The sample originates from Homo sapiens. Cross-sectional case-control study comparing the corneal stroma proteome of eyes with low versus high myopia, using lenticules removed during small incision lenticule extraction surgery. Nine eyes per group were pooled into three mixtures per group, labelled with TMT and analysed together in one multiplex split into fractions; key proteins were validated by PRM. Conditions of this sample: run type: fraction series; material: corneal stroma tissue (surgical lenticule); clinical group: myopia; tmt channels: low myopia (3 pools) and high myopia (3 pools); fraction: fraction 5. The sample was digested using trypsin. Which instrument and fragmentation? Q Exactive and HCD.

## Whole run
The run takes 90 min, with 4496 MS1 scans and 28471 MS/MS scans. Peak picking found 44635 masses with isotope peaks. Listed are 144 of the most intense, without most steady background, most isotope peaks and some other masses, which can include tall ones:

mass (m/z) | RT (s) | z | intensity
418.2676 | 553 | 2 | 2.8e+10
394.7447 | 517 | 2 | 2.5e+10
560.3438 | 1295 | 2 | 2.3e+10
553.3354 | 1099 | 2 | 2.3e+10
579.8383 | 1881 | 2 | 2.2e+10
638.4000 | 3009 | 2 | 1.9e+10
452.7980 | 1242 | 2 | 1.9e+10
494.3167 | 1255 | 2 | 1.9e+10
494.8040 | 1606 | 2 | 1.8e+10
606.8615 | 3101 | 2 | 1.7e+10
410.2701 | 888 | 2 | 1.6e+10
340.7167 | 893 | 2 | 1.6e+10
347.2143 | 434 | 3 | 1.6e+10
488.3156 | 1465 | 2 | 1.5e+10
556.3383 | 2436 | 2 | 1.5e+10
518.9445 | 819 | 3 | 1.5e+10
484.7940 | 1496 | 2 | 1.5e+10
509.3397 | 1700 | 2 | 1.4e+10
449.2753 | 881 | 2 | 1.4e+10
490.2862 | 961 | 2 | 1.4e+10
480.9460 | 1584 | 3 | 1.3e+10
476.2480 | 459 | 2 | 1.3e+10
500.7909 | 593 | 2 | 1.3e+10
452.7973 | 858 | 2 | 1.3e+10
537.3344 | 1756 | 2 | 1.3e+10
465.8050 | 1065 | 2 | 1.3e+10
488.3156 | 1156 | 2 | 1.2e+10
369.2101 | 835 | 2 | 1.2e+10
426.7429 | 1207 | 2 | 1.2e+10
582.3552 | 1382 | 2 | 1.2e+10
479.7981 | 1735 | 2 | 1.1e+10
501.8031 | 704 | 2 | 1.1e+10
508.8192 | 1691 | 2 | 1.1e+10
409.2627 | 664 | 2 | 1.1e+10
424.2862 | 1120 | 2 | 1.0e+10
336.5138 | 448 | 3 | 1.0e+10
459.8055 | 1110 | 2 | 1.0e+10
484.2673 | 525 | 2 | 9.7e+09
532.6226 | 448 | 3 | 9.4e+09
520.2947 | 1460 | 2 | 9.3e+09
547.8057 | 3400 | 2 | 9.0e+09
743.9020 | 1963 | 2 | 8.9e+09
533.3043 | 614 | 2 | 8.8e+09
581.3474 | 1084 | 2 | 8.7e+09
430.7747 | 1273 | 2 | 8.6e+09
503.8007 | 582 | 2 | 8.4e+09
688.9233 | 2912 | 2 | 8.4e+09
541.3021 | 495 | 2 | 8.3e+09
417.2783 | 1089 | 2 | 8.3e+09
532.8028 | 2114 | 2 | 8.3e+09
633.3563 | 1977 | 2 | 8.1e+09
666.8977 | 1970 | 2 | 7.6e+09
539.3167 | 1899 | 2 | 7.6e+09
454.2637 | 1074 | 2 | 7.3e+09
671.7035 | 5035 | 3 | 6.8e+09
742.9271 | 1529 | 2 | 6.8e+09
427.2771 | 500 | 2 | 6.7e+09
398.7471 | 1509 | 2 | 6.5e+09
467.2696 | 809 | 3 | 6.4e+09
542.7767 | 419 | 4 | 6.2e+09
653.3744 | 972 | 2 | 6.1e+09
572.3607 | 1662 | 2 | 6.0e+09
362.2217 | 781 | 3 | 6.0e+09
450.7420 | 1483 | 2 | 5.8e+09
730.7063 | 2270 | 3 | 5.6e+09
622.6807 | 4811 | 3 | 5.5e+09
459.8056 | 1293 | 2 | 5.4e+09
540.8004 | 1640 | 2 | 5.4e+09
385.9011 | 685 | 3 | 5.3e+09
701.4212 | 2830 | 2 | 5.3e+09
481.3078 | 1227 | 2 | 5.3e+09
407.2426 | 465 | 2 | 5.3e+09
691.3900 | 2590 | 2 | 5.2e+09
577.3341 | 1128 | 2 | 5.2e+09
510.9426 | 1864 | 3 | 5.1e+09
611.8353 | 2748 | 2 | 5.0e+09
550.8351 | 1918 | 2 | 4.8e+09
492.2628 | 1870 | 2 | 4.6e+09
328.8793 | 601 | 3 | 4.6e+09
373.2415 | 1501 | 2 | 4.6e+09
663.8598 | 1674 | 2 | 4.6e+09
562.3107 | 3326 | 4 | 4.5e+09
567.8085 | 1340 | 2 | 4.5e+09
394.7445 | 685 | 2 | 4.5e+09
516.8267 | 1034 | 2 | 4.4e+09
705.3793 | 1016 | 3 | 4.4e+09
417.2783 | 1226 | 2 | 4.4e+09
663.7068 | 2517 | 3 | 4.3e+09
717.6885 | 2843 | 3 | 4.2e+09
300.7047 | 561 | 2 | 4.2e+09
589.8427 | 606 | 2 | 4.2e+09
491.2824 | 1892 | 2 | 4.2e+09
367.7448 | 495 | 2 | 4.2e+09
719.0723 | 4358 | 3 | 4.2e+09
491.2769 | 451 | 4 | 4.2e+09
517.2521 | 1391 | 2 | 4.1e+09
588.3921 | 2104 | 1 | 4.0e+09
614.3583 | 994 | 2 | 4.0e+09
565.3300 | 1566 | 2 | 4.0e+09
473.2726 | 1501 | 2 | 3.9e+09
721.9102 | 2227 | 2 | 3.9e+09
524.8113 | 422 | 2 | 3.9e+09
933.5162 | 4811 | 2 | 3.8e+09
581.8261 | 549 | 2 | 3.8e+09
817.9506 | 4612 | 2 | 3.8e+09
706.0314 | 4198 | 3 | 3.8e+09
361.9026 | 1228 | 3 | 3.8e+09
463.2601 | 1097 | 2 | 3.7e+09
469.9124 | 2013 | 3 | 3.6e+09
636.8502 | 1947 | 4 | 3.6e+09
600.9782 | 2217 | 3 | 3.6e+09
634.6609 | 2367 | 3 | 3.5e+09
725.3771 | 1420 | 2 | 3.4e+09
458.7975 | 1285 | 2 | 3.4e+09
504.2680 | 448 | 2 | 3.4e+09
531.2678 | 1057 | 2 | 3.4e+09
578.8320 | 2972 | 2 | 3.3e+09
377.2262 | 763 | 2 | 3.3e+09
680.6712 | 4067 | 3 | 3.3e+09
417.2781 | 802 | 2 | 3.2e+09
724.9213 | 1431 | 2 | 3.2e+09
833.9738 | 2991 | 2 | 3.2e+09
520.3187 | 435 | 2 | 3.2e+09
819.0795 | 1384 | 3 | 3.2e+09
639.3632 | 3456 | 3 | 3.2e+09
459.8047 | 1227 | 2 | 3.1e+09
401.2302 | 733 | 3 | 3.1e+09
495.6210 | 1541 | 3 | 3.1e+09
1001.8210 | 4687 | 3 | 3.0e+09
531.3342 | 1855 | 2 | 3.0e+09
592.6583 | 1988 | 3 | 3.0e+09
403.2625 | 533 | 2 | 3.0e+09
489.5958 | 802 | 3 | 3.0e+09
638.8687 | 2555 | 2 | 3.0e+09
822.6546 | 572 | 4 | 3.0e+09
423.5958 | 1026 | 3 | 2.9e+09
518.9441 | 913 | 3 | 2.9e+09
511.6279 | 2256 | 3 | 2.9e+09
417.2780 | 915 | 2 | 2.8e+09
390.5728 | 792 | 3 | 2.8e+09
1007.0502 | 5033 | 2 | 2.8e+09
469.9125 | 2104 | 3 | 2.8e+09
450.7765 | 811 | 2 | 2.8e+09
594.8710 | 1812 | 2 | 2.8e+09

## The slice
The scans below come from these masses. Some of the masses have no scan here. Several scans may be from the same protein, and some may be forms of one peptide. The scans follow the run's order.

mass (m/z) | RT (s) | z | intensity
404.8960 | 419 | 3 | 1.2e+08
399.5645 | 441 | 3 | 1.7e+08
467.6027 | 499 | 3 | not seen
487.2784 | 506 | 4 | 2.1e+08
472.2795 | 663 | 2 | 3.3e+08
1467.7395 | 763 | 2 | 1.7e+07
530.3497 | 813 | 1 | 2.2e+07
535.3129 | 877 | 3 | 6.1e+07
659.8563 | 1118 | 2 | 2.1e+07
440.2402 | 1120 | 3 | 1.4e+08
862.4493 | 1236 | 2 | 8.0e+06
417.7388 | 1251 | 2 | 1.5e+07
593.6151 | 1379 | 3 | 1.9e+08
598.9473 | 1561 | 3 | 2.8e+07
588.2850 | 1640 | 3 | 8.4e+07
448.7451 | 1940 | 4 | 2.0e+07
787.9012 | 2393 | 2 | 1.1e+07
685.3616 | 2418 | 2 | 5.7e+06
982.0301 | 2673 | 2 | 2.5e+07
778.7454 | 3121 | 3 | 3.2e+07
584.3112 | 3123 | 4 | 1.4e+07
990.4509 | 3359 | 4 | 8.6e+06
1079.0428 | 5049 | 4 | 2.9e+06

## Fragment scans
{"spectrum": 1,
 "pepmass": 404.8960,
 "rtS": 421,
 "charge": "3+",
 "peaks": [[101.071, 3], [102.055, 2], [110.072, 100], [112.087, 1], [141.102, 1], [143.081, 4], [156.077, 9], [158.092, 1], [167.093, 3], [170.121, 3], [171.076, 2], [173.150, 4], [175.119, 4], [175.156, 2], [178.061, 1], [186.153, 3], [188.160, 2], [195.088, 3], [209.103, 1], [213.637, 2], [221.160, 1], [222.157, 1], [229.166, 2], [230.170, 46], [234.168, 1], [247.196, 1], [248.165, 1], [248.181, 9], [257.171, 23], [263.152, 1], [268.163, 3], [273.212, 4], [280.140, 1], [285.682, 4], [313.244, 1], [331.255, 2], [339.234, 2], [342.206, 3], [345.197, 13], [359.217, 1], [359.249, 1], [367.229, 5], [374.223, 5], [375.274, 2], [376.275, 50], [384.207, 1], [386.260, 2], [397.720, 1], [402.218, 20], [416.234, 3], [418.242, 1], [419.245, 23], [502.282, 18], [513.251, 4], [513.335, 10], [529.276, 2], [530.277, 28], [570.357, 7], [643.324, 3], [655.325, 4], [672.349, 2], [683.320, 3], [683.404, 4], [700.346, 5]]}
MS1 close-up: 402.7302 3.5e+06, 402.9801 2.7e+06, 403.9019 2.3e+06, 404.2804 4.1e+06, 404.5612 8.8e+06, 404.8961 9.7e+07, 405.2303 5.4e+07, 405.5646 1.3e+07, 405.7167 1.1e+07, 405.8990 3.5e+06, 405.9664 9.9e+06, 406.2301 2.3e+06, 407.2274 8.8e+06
Proposed sequence: [+229.1629]-DGQP[+15.9949]GHK[+229.1629]
Confidence: 90%
From: Collagen alpha-2(I) chain (COL1A2, P08123)
Marked peaks: 376.275 -> y1 +K[+229.1629], 513.335 -> y2 +H, 257.171 -> y2^2, 570.357 -> y3 +G, 285.682 -> y3^2, 683.404 -> y4 +P[+15.9949], 342.206 -> y4^2, 345.197 -> b1 +[+229.1629]-D, 402.218 -> b2 +G, 530.277 -> b3 +Q, 643.324 -> b4 +P[+15.9949], 700.346 -> b5 +G, 359.249 -> y1-NH3, 397.720 -> y5-NH3^2, 384.207 -> b2-H2O, 513.251 -> b3-NH3, 683.320 -> b5-NH3, 374.223 -> a2, 502.282 -> a3, 672.349 -> a5, 143.081 -> P[+15.9949]G-CO internal, 167.093 -> GH-CO internal, 171.076 -> P[+15.9949]G internal, 195.088 -> GH internal, 101.071 -> Imm-Q, 110.072 -> Imm-H, 230.170 -> intact tag

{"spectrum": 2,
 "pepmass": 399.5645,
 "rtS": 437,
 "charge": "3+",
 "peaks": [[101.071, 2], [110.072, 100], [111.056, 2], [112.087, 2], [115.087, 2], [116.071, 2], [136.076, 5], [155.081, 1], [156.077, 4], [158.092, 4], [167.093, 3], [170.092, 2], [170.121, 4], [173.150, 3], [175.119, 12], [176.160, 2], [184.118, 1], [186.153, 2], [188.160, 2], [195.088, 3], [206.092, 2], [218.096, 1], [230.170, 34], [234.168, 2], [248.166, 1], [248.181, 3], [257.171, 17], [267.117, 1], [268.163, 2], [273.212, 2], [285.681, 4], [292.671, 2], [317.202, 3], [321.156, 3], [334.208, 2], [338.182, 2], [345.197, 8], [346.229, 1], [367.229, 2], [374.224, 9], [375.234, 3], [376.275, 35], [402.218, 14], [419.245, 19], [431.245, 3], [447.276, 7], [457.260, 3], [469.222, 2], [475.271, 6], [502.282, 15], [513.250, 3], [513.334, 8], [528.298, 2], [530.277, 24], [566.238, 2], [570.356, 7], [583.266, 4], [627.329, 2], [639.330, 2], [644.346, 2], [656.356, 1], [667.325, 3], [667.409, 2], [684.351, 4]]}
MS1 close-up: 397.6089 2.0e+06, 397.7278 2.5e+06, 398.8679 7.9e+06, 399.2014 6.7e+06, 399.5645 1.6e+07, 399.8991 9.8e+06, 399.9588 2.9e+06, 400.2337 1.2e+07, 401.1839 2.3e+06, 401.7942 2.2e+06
Compared with scan 1, this peptide measures about 15.99 Da lighter. Recurring here: that scan's b1, b2, b3, y1, y2, y2^2, y3 and y3^2. Shifted by that mass, divided by the ion's charge: scan 1's b4 to 627.329, b5 to 684.351, y4 to 667.409, y4^2 to 334.208.
Proposed sequence: [+229.1629]-DGQPGHK[+229.1629]
Confidence: 98%
From: Collagen alpha-2(I) chain (COL1A2, P08123)
Marked peaks: 376.275 -> y1 +K[+229.1629], 513.334 -> y2 +H, 257.171 -> y2^2, 570.356 -> y3 +G, 285.681 -> y3^2, 667.409 -> y4 +P, 334.208 -> y4^2, 345.197 -> b1 +[+229.1629]-D, 402.218 -> b2 +G, 530.277 -> b3 +Q, 627.329 -> b4 +P, 684.351 -> b5 +G, 513.250 -> b3-NH3, 667.325 -> b5-NH3, 317.202 -> a1, 374.224 -> a2, 502.282 -> a3, 656.356 -> a5, 155.081 -> PG internal, 167.093 -> GH-CO internal, 195.088 -> GH internal, 101.071 -> Imm-Q, 110.072 -> Imm-H, 230.170 -> intact tag

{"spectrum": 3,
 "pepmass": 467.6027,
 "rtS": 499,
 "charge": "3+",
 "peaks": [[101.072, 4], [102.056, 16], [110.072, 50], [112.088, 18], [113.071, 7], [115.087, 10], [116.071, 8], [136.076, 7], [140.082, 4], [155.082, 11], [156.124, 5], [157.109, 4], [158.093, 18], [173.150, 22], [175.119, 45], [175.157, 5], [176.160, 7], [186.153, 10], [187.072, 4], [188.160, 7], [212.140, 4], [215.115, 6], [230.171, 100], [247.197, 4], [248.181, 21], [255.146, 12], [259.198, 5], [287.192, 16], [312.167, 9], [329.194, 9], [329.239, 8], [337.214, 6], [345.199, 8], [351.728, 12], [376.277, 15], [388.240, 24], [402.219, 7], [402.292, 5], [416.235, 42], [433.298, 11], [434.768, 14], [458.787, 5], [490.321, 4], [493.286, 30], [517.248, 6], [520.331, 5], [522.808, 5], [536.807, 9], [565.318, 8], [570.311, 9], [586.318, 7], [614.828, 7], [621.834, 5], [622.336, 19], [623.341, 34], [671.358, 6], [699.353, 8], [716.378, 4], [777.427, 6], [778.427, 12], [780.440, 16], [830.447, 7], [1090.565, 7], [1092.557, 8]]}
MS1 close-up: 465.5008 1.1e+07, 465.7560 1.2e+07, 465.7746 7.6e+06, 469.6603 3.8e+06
Proposed sequence: [+229.1629]-GEP[+15.9949]GEK[+229.1629]GPR
Confidence: 50%
From: Collagen alpha-2(I) chain (COL1A2, P08123), if the peptide is right
Marked peaks: 175.119 -> y1 +R, 329.194 -> y3 +GP, 493.286 -> y7^2, 287.192 -> b1 +[+229.1629]-G, 416.235 -> b2 +E, 536.807 -> b6^2, 565.318 -> b7^2 +G, 157.109 -> y1-H2O, 158.093 -> y1-NH3, 255.146 -> y2-NH3, 312.167 -> y3-NH3, 259.198 -> a1, 388.240 -> a2, 102.056 -> Imm-E, 112.088 -> Imm-R-NH3, 230.171 -> intact tag

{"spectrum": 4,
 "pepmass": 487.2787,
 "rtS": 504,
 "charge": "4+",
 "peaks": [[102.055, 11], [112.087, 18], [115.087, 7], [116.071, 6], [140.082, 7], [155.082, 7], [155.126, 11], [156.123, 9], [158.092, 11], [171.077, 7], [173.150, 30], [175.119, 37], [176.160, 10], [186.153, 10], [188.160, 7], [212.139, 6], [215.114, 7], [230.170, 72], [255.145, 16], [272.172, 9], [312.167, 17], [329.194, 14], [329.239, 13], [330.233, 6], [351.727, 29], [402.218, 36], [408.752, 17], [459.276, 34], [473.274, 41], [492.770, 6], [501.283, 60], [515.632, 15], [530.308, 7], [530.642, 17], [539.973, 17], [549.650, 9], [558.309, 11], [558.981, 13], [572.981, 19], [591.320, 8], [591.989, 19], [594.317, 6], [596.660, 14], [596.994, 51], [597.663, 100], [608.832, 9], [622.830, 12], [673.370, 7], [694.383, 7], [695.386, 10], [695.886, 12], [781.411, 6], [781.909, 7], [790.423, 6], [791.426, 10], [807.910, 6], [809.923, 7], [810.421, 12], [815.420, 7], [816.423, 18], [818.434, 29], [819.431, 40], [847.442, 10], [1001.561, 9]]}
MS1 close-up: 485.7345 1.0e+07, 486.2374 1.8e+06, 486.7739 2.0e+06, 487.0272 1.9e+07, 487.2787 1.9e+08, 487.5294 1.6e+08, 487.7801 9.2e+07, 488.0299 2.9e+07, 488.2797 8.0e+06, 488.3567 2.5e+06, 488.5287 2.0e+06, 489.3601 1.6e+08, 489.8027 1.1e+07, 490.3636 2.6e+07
Proposed sequence: no peptide assigned

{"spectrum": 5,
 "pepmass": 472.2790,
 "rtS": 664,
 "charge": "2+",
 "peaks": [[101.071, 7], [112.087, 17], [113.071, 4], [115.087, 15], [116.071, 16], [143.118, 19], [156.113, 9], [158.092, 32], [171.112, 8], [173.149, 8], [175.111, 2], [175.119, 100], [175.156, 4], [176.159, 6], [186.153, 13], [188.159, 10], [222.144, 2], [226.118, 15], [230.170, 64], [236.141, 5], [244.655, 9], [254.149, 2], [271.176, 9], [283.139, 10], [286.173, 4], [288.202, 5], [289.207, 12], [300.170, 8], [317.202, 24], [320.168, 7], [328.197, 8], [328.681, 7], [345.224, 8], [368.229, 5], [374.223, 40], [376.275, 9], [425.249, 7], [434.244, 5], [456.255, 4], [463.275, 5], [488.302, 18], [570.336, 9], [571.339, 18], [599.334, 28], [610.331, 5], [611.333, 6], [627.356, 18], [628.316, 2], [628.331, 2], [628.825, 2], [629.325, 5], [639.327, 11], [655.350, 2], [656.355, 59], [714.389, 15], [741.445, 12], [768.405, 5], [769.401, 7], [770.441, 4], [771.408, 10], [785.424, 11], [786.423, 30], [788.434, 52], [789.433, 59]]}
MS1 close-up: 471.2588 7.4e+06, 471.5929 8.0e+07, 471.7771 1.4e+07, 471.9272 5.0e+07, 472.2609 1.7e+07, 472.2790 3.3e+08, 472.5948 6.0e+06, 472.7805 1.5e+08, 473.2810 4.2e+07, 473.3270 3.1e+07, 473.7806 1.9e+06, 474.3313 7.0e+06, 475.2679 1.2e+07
Proposed sequence: [+229.1629]-SGPQGIR
Confidence: 95%
From: Collagen alpha-2(I) chain (COL1A2, P08123)
Marked peaks: 175.119 -> y1 +R, 288.202 -> y2 +I, 345.224 -> y3 +G, 570.336 -> y5 +PQ, 627.356 -> y6 +G, 317.202 -> b1 +[+229.1629]-S, 374.223 -> b2 +G, 599.334 -> b4 +PQ, 656.355 -> b5 +G, 158.092 -> y1-NH3, 271.176 -> y2-NH3, 328.197 -> y3-NH3, 456.255 -> y4-NH3, 610.331 -> y6-NH3, 639.327 -> b5-NH3, 289.207 -> a1, 571.339 -> a4, 463.275 -> parent-H2O^2, 143.118 -> GI-CO internal, 171.112 -> GI internal, 226.118 -> PQ internal, 283.139 -> GPQ internal, 101.071 -> Imm-Q, 112.087 -> Imm-R-NH3, 230.170 -> intact tag

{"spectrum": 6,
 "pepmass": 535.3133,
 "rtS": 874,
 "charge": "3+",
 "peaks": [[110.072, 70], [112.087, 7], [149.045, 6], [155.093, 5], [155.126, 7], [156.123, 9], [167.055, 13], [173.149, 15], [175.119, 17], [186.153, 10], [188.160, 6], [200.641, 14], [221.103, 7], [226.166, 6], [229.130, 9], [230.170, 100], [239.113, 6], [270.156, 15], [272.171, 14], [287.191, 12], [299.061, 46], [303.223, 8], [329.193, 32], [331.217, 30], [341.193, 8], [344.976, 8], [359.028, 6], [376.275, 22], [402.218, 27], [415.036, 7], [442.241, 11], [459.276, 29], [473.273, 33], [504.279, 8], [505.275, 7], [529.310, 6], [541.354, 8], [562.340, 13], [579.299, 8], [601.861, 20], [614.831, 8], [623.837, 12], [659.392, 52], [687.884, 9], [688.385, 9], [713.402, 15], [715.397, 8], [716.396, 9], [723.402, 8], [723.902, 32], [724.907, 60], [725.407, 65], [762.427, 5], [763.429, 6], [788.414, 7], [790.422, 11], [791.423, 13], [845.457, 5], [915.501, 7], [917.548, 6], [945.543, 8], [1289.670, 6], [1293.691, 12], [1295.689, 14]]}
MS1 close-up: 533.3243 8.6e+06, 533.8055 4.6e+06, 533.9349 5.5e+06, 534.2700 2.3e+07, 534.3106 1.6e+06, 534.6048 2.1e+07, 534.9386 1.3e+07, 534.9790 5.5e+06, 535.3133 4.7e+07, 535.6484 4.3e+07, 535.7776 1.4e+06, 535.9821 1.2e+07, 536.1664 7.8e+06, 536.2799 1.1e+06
Proposed sequence: [+229.1629]-GDK[+229.1629]GEPGEK[+229.1629]
Confidence: 99%
From: Collagen alpha-2(I) chain (COL1A2, P08123)
Marked peaks: 376.275 -> y1 +K[+229.1629], 562.340 -> y3 +GE, 659.392 -> y4 +P, 845.457 -> y6 +GE, 601.861 -> y7^2 +K[+229.1629], 287.191 -> b1 +[+229.1629]-G, 402.218 -> b2 +D, 945.543 -> b5 +K[+229.1629]GE, 473.273 -> b5^2, 614.831 -> b8^2 +PGE, 917.548 -> a5, 529.310 -> parent-H2O^3, 230.170 -> intact tag

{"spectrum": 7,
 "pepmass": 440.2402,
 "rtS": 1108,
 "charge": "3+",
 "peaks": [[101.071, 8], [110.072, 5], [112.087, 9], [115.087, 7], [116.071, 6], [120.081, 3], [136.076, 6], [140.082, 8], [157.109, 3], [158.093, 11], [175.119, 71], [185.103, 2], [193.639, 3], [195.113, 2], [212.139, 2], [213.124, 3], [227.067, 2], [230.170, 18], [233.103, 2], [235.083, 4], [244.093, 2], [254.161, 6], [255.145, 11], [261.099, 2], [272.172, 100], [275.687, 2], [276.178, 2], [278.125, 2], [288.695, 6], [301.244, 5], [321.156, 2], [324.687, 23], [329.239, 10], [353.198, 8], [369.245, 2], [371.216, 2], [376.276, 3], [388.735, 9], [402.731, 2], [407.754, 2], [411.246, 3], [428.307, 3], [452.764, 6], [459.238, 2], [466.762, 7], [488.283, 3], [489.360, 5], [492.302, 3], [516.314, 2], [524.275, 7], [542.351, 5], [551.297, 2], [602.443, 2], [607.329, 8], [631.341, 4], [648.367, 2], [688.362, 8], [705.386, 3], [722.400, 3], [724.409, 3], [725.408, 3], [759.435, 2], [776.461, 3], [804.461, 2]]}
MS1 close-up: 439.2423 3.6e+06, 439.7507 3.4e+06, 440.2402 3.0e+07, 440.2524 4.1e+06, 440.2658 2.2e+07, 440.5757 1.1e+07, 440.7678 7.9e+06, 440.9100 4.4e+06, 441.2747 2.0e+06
Proposed sequence: [+229.1629]-RFDGVQDPR
Confidence: 99%
From: Membrane-associated progesterone receptor component 1 (PGRMC1, O00264)
Marked peaks: 175.119 -> y1 +R, 272.172 -> y2 +P, 193.639 -> b1^2 +[+229.1629]-R, 648.367 -> b3 +FD, 324.687 -> b3^2, 705.386 -> b4 +G, 353.198 -> b4^2, 804.461 -> b5 +V, 402.731 -> b5^2, 466.762 -> b6^2 +Q, 524.275 -> b7^2 +D, 157.109 -> y1-H2O, 158.093 -> y1-NH3, 254.161 -> y2-H2O, 255.145 -> y2-NH3, 516.314 -> b2-NH3, 631.341 -> b3-NH3, 688.362 -> b4-NH3, 776.461 -> a5, 244.093 -> QD internal, 101.071 -> Imm-Q, 112.087 -> Imm-R-NH3, 120.081 -> Imm-F, 230.170 -> intact tag

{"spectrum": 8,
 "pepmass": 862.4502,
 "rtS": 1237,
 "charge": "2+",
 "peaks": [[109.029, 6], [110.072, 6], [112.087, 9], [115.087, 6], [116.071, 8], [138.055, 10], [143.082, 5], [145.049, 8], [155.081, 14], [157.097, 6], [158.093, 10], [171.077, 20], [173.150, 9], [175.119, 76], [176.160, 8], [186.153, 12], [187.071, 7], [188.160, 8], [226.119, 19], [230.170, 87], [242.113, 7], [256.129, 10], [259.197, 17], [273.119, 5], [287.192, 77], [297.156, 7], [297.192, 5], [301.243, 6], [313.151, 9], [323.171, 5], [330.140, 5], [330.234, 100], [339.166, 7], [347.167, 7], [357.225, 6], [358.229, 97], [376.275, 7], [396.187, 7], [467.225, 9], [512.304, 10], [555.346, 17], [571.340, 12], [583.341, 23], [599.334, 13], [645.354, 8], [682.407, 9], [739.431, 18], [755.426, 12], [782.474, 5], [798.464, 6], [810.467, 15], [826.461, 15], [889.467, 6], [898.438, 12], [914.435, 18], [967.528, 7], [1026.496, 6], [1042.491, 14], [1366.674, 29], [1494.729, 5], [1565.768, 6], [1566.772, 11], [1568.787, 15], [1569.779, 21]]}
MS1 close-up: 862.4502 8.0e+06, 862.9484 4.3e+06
Proposed sequence: [+229.1629]-GAPGAVGAP[+15.9949]GPAGATGDR
Confidence: 65%
From: Collagen alpha-2(I) chain (COL1A2, P08123), if the peptide is right
Marked peaks: 175.119 -> y1 +R, 347.167 -> y3 +GD, 914.435 -> y10, 1042.491 -> y12 +GA, 1366.674 -> y16, 287.192 -> b1 +[+229.1629]-G, 358.229 -> b2 +A, 512.304 -> b4 +PG, 583.341 -> b5 +A, 682.407 -> b6 +V, 739.431 -> b7 +G, 810.467 -> b8 +A, 158.093 -> y1-NH3, 273.119 -> y2-NH3, 330.140 -> y3-NH3, 259.197 -> a1, 330.234 -> a2, 555.346 -> a5, 782.474 -> a8, 143.082 -> P[+15.9949]G-CO internal, 155.081 -> PG internal, 157.097 -> VG internal, 171.077 -> P[+15.9949]G internal, 226.119 -> APG internal, 242.113 -> GAP[+15.9949] internal, 297.156 -> APGA internal, 339.166 -> AP[+15.9949]GP internal, 396.187 -> P[+15.9949]GPAG internal, 467.225 -> P[+15.9949]GPAGA internal, 112.087 -> Imm-R-NH3, 230.170 -> intact tag

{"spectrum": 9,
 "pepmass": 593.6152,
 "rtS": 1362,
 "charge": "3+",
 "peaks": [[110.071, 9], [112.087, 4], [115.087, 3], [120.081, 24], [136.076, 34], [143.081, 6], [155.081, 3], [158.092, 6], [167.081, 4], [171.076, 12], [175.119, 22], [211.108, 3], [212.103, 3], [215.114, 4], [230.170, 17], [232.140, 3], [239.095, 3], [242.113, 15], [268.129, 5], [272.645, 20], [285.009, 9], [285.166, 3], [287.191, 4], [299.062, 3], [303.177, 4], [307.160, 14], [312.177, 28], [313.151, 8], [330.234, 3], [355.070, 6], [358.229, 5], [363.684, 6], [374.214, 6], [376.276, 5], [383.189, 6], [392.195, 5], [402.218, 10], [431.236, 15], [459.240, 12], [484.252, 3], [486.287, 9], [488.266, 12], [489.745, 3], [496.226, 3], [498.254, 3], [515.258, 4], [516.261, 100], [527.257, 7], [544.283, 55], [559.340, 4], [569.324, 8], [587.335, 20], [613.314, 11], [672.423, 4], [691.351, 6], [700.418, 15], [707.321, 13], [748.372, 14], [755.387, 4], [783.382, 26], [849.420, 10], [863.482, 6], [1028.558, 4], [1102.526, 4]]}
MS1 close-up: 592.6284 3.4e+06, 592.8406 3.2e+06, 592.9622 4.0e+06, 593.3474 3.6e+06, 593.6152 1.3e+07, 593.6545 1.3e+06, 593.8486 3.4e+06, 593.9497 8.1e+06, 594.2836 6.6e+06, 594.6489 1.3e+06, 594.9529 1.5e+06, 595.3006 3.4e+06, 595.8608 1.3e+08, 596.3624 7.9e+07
Proposed sequence: [+229.1629]-GDGGPP[+15.9949]GM[+15.9949]TGFP[+15.9949]GAAGR
Confidence: 75%
From: Collagen alpha-2(I) chain (COL1A2, P08123), if the peptide is right
Marked peaks: 175.119 -> y1 +R, 232.140 -> y2 +G, 303.177 -> y3 +A, 374.214 -> y4 +A, 431.236 -> y5 +G, 544.283 -> y6 +P[+15.9949], 272.645 -> y6^2, 691.351 -> y7 +F, 748.372 -> y8 +G, 849.420 -> y9 +T, 287.191 -> b1 +[+229.1629]-G, 402.218 -> b2 +D, 459.240 -> b3 +G, 516.261 -> b4 +G, 613.314 -> b5 +P, 783.382 -> b7 +P[+15.9949]G, 158.092 -> y1-NH3, 215.114 -> y2-NH3, 285.166 -> y3-H2O, 527.257 -> y6-NH3, 1102.526 -> y12-CH4SO, 498.254 -> b4-H2O, 488.266 -> a4, 755.387 -> a7, 115.087 -> AA-CO internal, 143.081 -> AA internal, 155.081 -> GP internal, 171.076 -> P[+15.9949]G internal, 211.108 -> PP[+15.9949] internal, 212.103 -> GGP internal, 242.113 -> P[+15.9949]GA internal, 268.129 -> GPP[+15.9949] internal, 313.151 -> P[+15.9949]GAA internal, 112.087 -> Imm-R-NH3, 120.081 -> Imm-F, 230.170 -> intact tag

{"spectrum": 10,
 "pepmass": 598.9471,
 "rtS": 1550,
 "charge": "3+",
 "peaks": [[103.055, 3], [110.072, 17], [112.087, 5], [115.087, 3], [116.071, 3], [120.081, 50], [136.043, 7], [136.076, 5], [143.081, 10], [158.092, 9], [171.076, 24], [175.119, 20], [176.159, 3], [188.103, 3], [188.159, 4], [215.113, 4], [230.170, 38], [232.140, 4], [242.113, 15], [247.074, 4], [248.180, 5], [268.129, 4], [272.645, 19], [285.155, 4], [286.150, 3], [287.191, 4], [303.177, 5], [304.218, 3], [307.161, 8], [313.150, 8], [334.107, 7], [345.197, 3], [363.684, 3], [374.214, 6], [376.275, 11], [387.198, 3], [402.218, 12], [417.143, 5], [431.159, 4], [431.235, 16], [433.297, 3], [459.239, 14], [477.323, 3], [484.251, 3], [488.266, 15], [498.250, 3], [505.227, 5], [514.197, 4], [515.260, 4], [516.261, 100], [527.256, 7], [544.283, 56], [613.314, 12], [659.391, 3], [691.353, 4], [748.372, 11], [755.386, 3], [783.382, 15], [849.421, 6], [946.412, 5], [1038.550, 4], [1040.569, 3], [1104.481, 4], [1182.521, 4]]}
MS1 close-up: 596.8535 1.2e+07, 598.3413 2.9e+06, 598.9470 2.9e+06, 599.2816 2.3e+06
Proposed sequence: no confident match

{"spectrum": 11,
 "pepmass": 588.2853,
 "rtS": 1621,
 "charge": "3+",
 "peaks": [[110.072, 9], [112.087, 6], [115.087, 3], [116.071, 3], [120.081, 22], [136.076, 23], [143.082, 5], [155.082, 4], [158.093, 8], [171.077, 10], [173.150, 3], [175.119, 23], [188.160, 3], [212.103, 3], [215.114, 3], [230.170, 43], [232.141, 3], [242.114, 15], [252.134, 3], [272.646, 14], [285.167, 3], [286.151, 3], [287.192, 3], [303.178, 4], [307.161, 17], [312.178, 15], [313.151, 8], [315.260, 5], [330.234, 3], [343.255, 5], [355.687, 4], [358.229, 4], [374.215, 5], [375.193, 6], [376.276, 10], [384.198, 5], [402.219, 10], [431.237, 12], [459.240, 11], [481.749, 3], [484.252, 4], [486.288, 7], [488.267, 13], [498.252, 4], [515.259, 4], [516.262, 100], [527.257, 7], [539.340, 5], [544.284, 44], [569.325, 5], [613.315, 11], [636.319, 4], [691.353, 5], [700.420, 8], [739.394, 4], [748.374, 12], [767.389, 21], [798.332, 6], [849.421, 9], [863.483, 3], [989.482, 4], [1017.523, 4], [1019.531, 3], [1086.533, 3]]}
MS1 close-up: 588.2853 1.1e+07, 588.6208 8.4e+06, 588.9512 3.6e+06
Proposed sequence: [+229.1629]-GDGGPPGM[+15.9949]TGFP[+15.9949]GAAGR
Confidence: 75%
From: Collagen alpha-2(I) chain (COL1A2, P08123), if the peptide is right
Marked peaks: 175.119 -> y1 +R, 232.141 -> y2 +G, 303.178 -> y3 +A, 374.215 -> y4 +A, 431.237 -> y5 +G, 544.284 -> y6 +P[+15.9949], 272.646 -> y6^2, 691.353 -> y7 +F, 748.374 -> y8 +G, 849.421 -> y9 +T, 287.192 -> b1 +[+229.1629]-G, 402.219 -> b2 +D, 459.240 -> b3 +G, 516.262 -> b4 +G, 613.315 -> b5 +P, 767.389 -> b7 +PG, 158.093 -> y1-NH3, 215.114 -> y2-NH3, 285.167 -> y3-H2O, 286.151 -> y3-NH3, 527.257 -> y6-NH3, 989.482 -> y11-CH4SO, 1086.533 -> y12-CH4SO, 498.252 -> b4-H2O, 488.267 -> a4, 739.394 -> a7, 115.087 -> AA-CO internal, 143.082 -> AA internal, 155.082 -> GP internal, 171.077 -> P[+15.9949]G internal, 212.103 -> GGP internal, 242.114 -> P[+15.9949]GA internal, 252.134 -> GPP internal, 313.151 -> P[+15.9949]GAA internal, 112.087 -> Imm-R-NH3, 120.081 -> Imm-F, 230.170 -> intact tag

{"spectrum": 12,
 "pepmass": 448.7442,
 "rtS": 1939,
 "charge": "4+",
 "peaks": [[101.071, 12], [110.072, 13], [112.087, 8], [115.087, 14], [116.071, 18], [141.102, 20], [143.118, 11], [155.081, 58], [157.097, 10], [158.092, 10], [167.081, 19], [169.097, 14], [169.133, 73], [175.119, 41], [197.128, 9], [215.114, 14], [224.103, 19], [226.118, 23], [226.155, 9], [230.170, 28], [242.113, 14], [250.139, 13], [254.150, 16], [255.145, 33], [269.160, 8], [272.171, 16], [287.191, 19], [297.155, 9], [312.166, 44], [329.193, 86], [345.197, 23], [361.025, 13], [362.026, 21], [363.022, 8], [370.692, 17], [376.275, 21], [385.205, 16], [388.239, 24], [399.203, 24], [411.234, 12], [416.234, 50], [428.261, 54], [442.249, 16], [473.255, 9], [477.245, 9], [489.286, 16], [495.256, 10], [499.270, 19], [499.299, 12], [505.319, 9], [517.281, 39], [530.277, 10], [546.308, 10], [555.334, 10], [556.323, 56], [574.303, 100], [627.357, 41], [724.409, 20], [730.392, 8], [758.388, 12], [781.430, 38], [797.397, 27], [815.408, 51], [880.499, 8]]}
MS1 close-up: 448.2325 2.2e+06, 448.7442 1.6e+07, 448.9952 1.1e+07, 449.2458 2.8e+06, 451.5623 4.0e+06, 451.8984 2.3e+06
Proposed sequence: [+229.1629]-GETGPSGPVGPAGAVGPR
Confidence: 99%
From: Collagen alpha-2(I) chain (COL1A2, P08123)
Marked peaks: 175.119 -> y1 +R, 272.171 -> y2 +P, 329.193 -> y3 +G, 428.261 -> y4 +V, 499.299 -> y5 +A, 556.323 -> y6 +G, 627.357 -> y7 +A, 724.409 -> y8 +P, 781.430 -> y9 +G, 880.499 -> y10 +V, 287.191 -> b1 +[+229.1629]-G, 416.234 -> b2 +E, 517.281 -> b3 +T, 574.303 -> b4 +G, 758.388 -> b6 +PS, 815.408 -> b7 +G, 158.092 -> y1-NH3, 255.145 -> y2-NH3, 312.166 -> y3-NH3, 411.234 -> y4-NH3, 499.270 -> b3-H2O, 797.397 -> b7-H2O, 388.239 -> a2, 546.308 -> a4, 730.392 -> a6, 141.102 -> PA-CO internal, 155.081 -> GP internal, 157.097 -> VG internal, 169.097 -> PA internal, 169.133 -> PV-CO internal, 197.128 -> PV internal, 224.103 -> GPS-H2O internal, 226.118 -> GPA internal, 242.113 -> GPS internal, 254.150 -> GPV internal, 297.155 -> PAGA internal, 495.256 -> PSGPVG internal, 112.087 -> Imm-R-NH3, 230.170 -> intact tag

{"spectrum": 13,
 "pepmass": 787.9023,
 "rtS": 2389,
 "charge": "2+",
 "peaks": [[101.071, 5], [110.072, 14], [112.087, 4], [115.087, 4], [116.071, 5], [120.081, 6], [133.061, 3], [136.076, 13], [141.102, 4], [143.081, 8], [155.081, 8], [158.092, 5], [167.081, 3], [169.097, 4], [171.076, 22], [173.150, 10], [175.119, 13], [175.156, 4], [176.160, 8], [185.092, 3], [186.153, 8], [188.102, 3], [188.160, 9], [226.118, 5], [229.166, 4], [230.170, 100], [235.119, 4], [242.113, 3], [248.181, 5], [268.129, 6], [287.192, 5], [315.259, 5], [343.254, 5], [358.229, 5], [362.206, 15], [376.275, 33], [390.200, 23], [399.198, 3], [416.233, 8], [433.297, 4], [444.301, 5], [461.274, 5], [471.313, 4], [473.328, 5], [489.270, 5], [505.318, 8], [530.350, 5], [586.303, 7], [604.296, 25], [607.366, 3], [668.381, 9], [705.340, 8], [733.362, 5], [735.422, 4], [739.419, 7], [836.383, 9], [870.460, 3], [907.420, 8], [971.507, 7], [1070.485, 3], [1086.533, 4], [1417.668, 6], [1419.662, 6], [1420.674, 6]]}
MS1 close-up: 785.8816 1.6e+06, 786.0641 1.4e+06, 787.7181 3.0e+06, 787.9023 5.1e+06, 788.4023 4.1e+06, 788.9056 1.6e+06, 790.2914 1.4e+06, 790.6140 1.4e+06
Proposed sequence: [+229.1629]-C[+57.0215]VDTMAYEK[+229.1629]
Confidence: 99%
From: Secretoglobin family 1D member 1 (SCGB1D1, O95968)
Marked peaks: 376.275 -> y1 +K[+229.1629], 505.318 -> y2 +E, 668.381 -> y3 +Y, 739.419 -> y4 +A, 870.460 -> y5 +M, 971.507 -> y6 +T, 1086.533 -> y7 +D, 390.200 -> b1 +[+229.1629]-C[+57.0215], 489.270 -> b2 +V, 604.296 -> b3 +D, 705.340 -> b4 +T, 836.383 -> b5 +M, 907.420 -> b6 +A, 1070.485 -> b7 +Y, 362.206 -> a1, 461.274 -> a2, 136.076 -> Imm-Y, 230.170 -> intact tag

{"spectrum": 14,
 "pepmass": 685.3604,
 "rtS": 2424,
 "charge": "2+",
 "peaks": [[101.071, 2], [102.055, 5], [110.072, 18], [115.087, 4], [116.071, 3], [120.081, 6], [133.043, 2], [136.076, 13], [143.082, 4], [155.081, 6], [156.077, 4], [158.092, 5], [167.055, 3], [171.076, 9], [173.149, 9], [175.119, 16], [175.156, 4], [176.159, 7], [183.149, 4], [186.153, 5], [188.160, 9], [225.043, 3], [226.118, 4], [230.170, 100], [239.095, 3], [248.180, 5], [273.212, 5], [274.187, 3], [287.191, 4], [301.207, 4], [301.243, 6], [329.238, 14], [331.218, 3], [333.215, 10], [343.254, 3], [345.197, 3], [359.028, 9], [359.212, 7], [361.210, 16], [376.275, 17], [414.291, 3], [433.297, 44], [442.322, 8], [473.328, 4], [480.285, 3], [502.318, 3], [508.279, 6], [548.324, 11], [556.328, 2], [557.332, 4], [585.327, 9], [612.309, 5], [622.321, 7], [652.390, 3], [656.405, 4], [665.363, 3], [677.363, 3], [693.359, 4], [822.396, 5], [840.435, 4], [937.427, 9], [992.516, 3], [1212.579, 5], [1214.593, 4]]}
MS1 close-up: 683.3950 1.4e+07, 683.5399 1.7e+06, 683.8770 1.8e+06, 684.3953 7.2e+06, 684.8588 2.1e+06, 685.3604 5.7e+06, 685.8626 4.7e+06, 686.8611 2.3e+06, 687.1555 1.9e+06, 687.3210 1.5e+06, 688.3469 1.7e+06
Proposed sequence: [+229.1629]-MFNAEN[+0.9840]GK[+229.1629]
Confidence: 99%
From: Transaldolase (TALDO1, P37837)
Marked peaks: 376.275 -> y1 +K[+229.1629], 433.297 -> y2 +G, 548.324 -> y3 +N[+0.9840], 677.363 -> y4 +E, 361.210 -> b1 +[+229.1629]-M, 508.279 -> b2 +F, 622.321 -> b3 +N, 693.359 -> b4 +A, 822.396 -> b5 +E, 937.427 -> b6 +N[+0.9840], 333.215 -> a1, 480.285 -> a2, 665.363 -> a4, 102.055 -> Imm-E, 120.081 -> Imm-F, 230.170 -> intact tag

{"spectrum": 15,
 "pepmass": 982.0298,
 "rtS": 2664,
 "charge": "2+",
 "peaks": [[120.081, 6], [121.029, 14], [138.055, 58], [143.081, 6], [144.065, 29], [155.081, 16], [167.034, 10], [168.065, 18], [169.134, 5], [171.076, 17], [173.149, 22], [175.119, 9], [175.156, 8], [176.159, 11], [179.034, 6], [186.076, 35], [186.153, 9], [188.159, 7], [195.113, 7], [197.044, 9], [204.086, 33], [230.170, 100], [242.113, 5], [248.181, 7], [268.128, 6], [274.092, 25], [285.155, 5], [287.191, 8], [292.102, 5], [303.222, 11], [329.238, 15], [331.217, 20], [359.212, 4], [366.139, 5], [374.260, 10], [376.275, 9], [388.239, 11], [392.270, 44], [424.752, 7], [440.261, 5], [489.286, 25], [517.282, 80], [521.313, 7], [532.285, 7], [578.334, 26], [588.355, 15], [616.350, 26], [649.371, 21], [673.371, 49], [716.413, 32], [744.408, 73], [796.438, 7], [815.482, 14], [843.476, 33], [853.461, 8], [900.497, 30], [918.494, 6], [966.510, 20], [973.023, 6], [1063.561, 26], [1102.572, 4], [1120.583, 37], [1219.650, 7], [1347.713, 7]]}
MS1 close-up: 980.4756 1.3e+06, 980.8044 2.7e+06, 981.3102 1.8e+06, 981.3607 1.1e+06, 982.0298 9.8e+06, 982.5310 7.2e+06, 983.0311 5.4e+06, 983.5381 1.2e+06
Proposed sequence: no peptide assigned

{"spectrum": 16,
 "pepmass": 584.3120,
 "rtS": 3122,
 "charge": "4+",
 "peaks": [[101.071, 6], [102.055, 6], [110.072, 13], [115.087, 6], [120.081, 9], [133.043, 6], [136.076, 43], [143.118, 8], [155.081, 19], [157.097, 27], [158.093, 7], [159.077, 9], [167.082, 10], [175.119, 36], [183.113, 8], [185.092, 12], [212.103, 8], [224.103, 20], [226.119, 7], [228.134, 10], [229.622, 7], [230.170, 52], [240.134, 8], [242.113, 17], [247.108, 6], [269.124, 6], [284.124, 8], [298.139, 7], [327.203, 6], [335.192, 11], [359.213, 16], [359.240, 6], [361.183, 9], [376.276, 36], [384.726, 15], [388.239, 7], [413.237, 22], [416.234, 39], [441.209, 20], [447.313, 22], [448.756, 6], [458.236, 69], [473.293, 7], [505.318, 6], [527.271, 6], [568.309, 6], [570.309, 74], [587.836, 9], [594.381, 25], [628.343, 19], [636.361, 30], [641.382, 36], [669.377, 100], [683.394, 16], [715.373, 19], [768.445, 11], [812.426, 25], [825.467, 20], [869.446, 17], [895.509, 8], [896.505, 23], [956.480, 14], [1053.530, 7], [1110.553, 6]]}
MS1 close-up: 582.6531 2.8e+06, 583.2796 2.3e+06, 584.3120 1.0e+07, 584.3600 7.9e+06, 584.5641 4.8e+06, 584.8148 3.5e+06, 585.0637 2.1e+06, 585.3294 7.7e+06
Proposed sequence: [+229.1629]-GEPGVVGAVGTAGPSGPSGLPGER
Confidence: 99%
From: Collagen alpha-2(I) chain (COL1A2, P08123)
Marked peaks: 175.119 -> y1 +R, 361.183 -> y3 +GE, 458.236 -> y4 +P, 229.622 -> y4^2, 628.343 -> y6 +GL, 715.373 -> y7 +S, 812.426 -> y8 +P, 869.446 -> y9 +G, 956.480 -> y10 +S, 1053.530 -> y11 +P, 527.271 -> y11^2, 1110.553 -> y12 +G, 416.234 -> b2 +[+229.1629]-GE, 570.309 -> b4 +PG, 669.377 -> b5 +V, 768.445 -> b6 +V, 825.467 -> b7 +G, 896.505 -> b8 +A, 158.093 -> y1-NH3, 441.209 -> y4-NH3, 388.239 -> a2, 641.382 -> a5, 155.081 -> PG internal, 157.097 -> GV internal, 159.077 -> GT internal, 167.082 -> PS-H2O internal, 185.092 -> PS internal, 224.103 -> GPS-H2O internal, 226.119 -> AGP internal, 228.134 -> VGA internal, 242.113 -> GPS internal, 284.124 -> EPG internal, 327.203 -> VVGA internal, 102.055 -> Imm-E, 230.170 -> intact tag

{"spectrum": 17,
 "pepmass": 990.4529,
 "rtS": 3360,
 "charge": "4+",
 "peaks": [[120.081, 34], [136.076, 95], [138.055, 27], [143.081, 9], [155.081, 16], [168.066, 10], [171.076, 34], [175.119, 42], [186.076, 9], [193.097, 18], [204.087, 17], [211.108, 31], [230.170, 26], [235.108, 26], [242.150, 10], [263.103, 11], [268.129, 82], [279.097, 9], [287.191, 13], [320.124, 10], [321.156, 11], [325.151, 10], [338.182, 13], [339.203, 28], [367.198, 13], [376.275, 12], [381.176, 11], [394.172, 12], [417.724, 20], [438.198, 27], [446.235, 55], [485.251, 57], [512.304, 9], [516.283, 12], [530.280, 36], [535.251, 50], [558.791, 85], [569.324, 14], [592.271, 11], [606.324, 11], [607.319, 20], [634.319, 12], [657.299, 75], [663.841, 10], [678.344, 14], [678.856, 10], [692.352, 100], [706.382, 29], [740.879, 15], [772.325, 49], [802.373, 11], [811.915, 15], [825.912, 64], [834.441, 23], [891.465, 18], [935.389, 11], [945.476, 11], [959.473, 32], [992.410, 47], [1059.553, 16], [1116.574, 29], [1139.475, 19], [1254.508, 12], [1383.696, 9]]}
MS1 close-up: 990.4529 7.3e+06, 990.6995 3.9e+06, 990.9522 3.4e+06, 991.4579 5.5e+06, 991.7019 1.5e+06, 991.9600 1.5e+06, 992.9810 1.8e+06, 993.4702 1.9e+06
Proposed sequence: [+229.1629]-GPQGHQGPAGPP[+15.9949]GPP[+15.9949]GPP[+15.9949]GPP[+15.9949]GVSGGGYDFGYDGDFYR
Confidence: 70%
From: Collagen alpha-2(I) chain (COL1A2, P08123), if the peptide is right
Marked peaks: 175.119 -> y1 +R, 338.182 -> y2 +Y, 485.251 -> y3 +F, 657.299 -> y5 +GD, 772.325 -> y6 +D, 935.389 -> y7 +Y, 992.410 -> y8 +G, 1139.475 -> y9 +F, 1254.508 -> y10 +D, 287.191 -> b1 +[+229.1629]-G, 512.304 -> b3 +PQ, 569.324 -> b4 +G, 706.382 -> b5 +H, 834.441 -> b6 +Q, 417.724 -> b6^2, 891.465 -> b7 +G, 446.235 -> b7^2, 1059.553 -> b9 +PA, 530.280 -> b9^2, 1116.574 -> b10 +G, 558.791 -> b10^2, 607.319 -> b11^2 +P, 663.841 -> b12^2 +P[+15.9949], 1383.696 -> b13 +G, 692.352 -> b13^2, 740.879 -> b14^2 +P, 825.912 -> b16^2 +P[+15.9949]G, 959.473 -> b19^2 +PP[+15.9949]G, 321.156 -> y2-NH3, 143.081 -> P[+15.9949]G-CO internal, 155.081 -> GP internal, 171.076 -> P[+15.9949]G internal, 211.108 -> PP[+15.9949] internal, 235.108 -> DF-CO internal, 263.103 -> DF internal, 268.129 -> GPP[+15.9949] internal, 279.097 -> YD internal, 320.124 -> DFG internal, 325.151 -> GPP[+15.9949]G internal, 367.198 -> PP[+15.9949]GV internal, 381.176 -> P[+15.9949]GPP[+15.9949] internal, 438.198 -> P[+15.9949]GPP[+15.9949]G internal, 535.251 -> PP[+15.9949]GPP[+15.9949]G internal, 120.081 -> Imm-F, 136.076 -> Imm-Y, 230.170 -> intact tag

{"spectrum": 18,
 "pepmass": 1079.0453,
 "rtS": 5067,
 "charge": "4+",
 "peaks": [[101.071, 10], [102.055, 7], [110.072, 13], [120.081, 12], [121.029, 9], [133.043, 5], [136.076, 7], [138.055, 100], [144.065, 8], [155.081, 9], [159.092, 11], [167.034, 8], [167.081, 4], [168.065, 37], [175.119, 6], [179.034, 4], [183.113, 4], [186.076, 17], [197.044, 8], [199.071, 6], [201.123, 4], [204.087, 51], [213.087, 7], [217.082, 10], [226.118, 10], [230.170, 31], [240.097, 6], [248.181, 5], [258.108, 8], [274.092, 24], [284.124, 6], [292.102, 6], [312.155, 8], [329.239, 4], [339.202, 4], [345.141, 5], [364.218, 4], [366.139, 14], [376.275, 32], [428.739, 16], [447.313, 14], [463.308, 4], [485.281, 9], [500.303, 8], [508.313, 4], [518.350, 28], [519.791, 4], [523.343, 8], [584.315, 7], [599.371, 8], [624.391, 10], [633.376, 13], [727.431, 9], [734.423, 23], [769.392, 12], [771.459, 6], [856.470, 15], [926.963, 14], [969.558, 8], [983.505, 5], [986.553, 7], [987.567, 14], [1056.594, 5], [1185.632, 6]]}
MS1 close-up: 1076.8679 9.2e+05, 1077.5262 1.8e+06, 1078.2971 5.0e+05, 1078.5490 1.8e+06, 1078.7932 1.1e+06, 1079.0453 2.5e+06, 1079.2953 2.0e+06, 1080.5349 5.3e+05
Proposed sequence: [+229.1629]-EALK[+229.1629]DEYDDLSDLTAAQQETLSDWESQFTFK[+229.1629] with an M+2 precursor
Confidence: 90%
From: Membrane-associated progesterone receptor component 1 (PGRMC1, O00264)
Marked peaks: 376.275 -> y1 +K[+229.1629], 523.343 -> y2 +F, 624.391 -> y3 +T, 771.459 -> y4 +F, 986.553 -> y6 +SQ, 508.313 -> b5^2, 769.392 -> b9^2, 926.963 -> b12^2 +LSD, 983.505 -> b13^2 +L, 101.071 -> Imm-Q, 102.055 -> Imm-E, 120.081 -> Imm-F, 136.076 -> Imm-Y, 159.092 -> Imm-W, 230.170 -> intact tag

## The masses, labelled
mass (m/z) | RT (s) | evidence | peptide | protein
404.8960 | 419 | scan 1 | [+229.1629]-DGQP[+15.9949]GHK[+229.1629] | COL1A2
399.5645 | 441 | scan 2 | [+229.1629]-DGQPGHK[+229.1629] | COL1A2
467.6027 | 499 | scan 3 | [+229.1629]-GEP[+15.9949]GEK[+229.1629]GPR (uncertain) | COL1A2, if the peptide is right
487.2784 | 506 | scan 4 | unlabelled | -
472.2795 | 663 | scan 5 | [+229.1629]-SGPQGIR | COL1A2
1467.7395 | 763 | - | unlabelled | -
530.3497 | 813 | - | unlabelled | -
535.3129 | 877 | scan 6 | [+229.1629]-GDK[+229.1629]GEPGEK[+229.1629] | COL1A2
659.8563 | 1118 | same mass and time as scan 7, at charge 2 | [+229.1629]-RFDGVQDPR | PGRMC1
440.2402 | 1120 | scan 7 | [+229.1629]-RFDGVQDPR | PGRMC1
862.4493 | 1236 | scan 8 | [+229.1629]-GAPGAVGAP[+15.9949]GPAGATGDR (uncertain) | COL1A2, if the peptide is right
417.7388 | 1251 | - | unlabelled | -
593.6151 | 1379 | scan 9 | [+229.1629]-GDGGPP[+15.9949]GM[+15.9949]TGFP[+15.9949]GAAGR (uncertain) | COL1A2, if the peptide is right
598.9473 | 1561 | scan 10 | unlabelled | -
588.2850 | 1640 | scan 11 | [+229.1629]-GDGGPPGM[+15.9949]TGFP[+15.9949]GAAGR (uncertain) | COL1A2, if the peptide is right
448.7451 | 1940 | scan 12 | [+229.1629]-GETGPSGPVGPAGAVGPR | COL1A2
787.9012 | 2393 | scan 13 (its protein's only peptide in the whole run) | [+229.1629]-C[+57.0215]VDTMAYEK[+229.1629] | SCGB1D1 (rests on one peptide)
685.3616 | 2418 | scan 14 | [+229.1629]-MFNAEN[+0.9840]GK[+229.1629] | TALDO1
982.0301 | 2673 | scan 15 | unlabelled | -
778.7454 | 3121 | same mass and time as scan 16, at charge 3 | [+229.1629]-GEPGVVGAVGTAGPSGPSGLPGER | COL1A2
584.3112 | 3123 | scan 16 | [+229.1629]-GEPGVVGAVGTAGPSGPSGLPGER | COL1A2
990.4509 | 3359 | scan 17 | [+229.1629]-GPQGHQGPAGPP[+15.9949]GPP[+15.9949]GPP[+15.9949]GPP[+15.9949]GVSGGGYDFGYDGDFYR (uncertain) | COL1A2, if the peptide is right
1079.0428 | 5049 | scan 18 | [+229.1629]-EALK[+229.1629]DEYDDLSDLTAAQQETLSDWESQFTFK[+229.1629] with an M+2 precursor | PGRMC1

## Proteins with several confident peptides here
- Scans 1, 2, 5, 6, 12 and 16: 5 peptides of Collagen alpha-2(I) chain (COL1A2, P08123). These scans cover residues 622-645, 939-945, 979-996 and 999-1014 of its 1366 residues. Scans 3, 8, 9, 11 and 17 may belong here too.
- Scans 7 and 18: 2 peptides of Membrane-associated progesterone receptor component 1 (PGRMC1, O00264). These scans cover residues 80-88 and 133-163 of its 195 residues.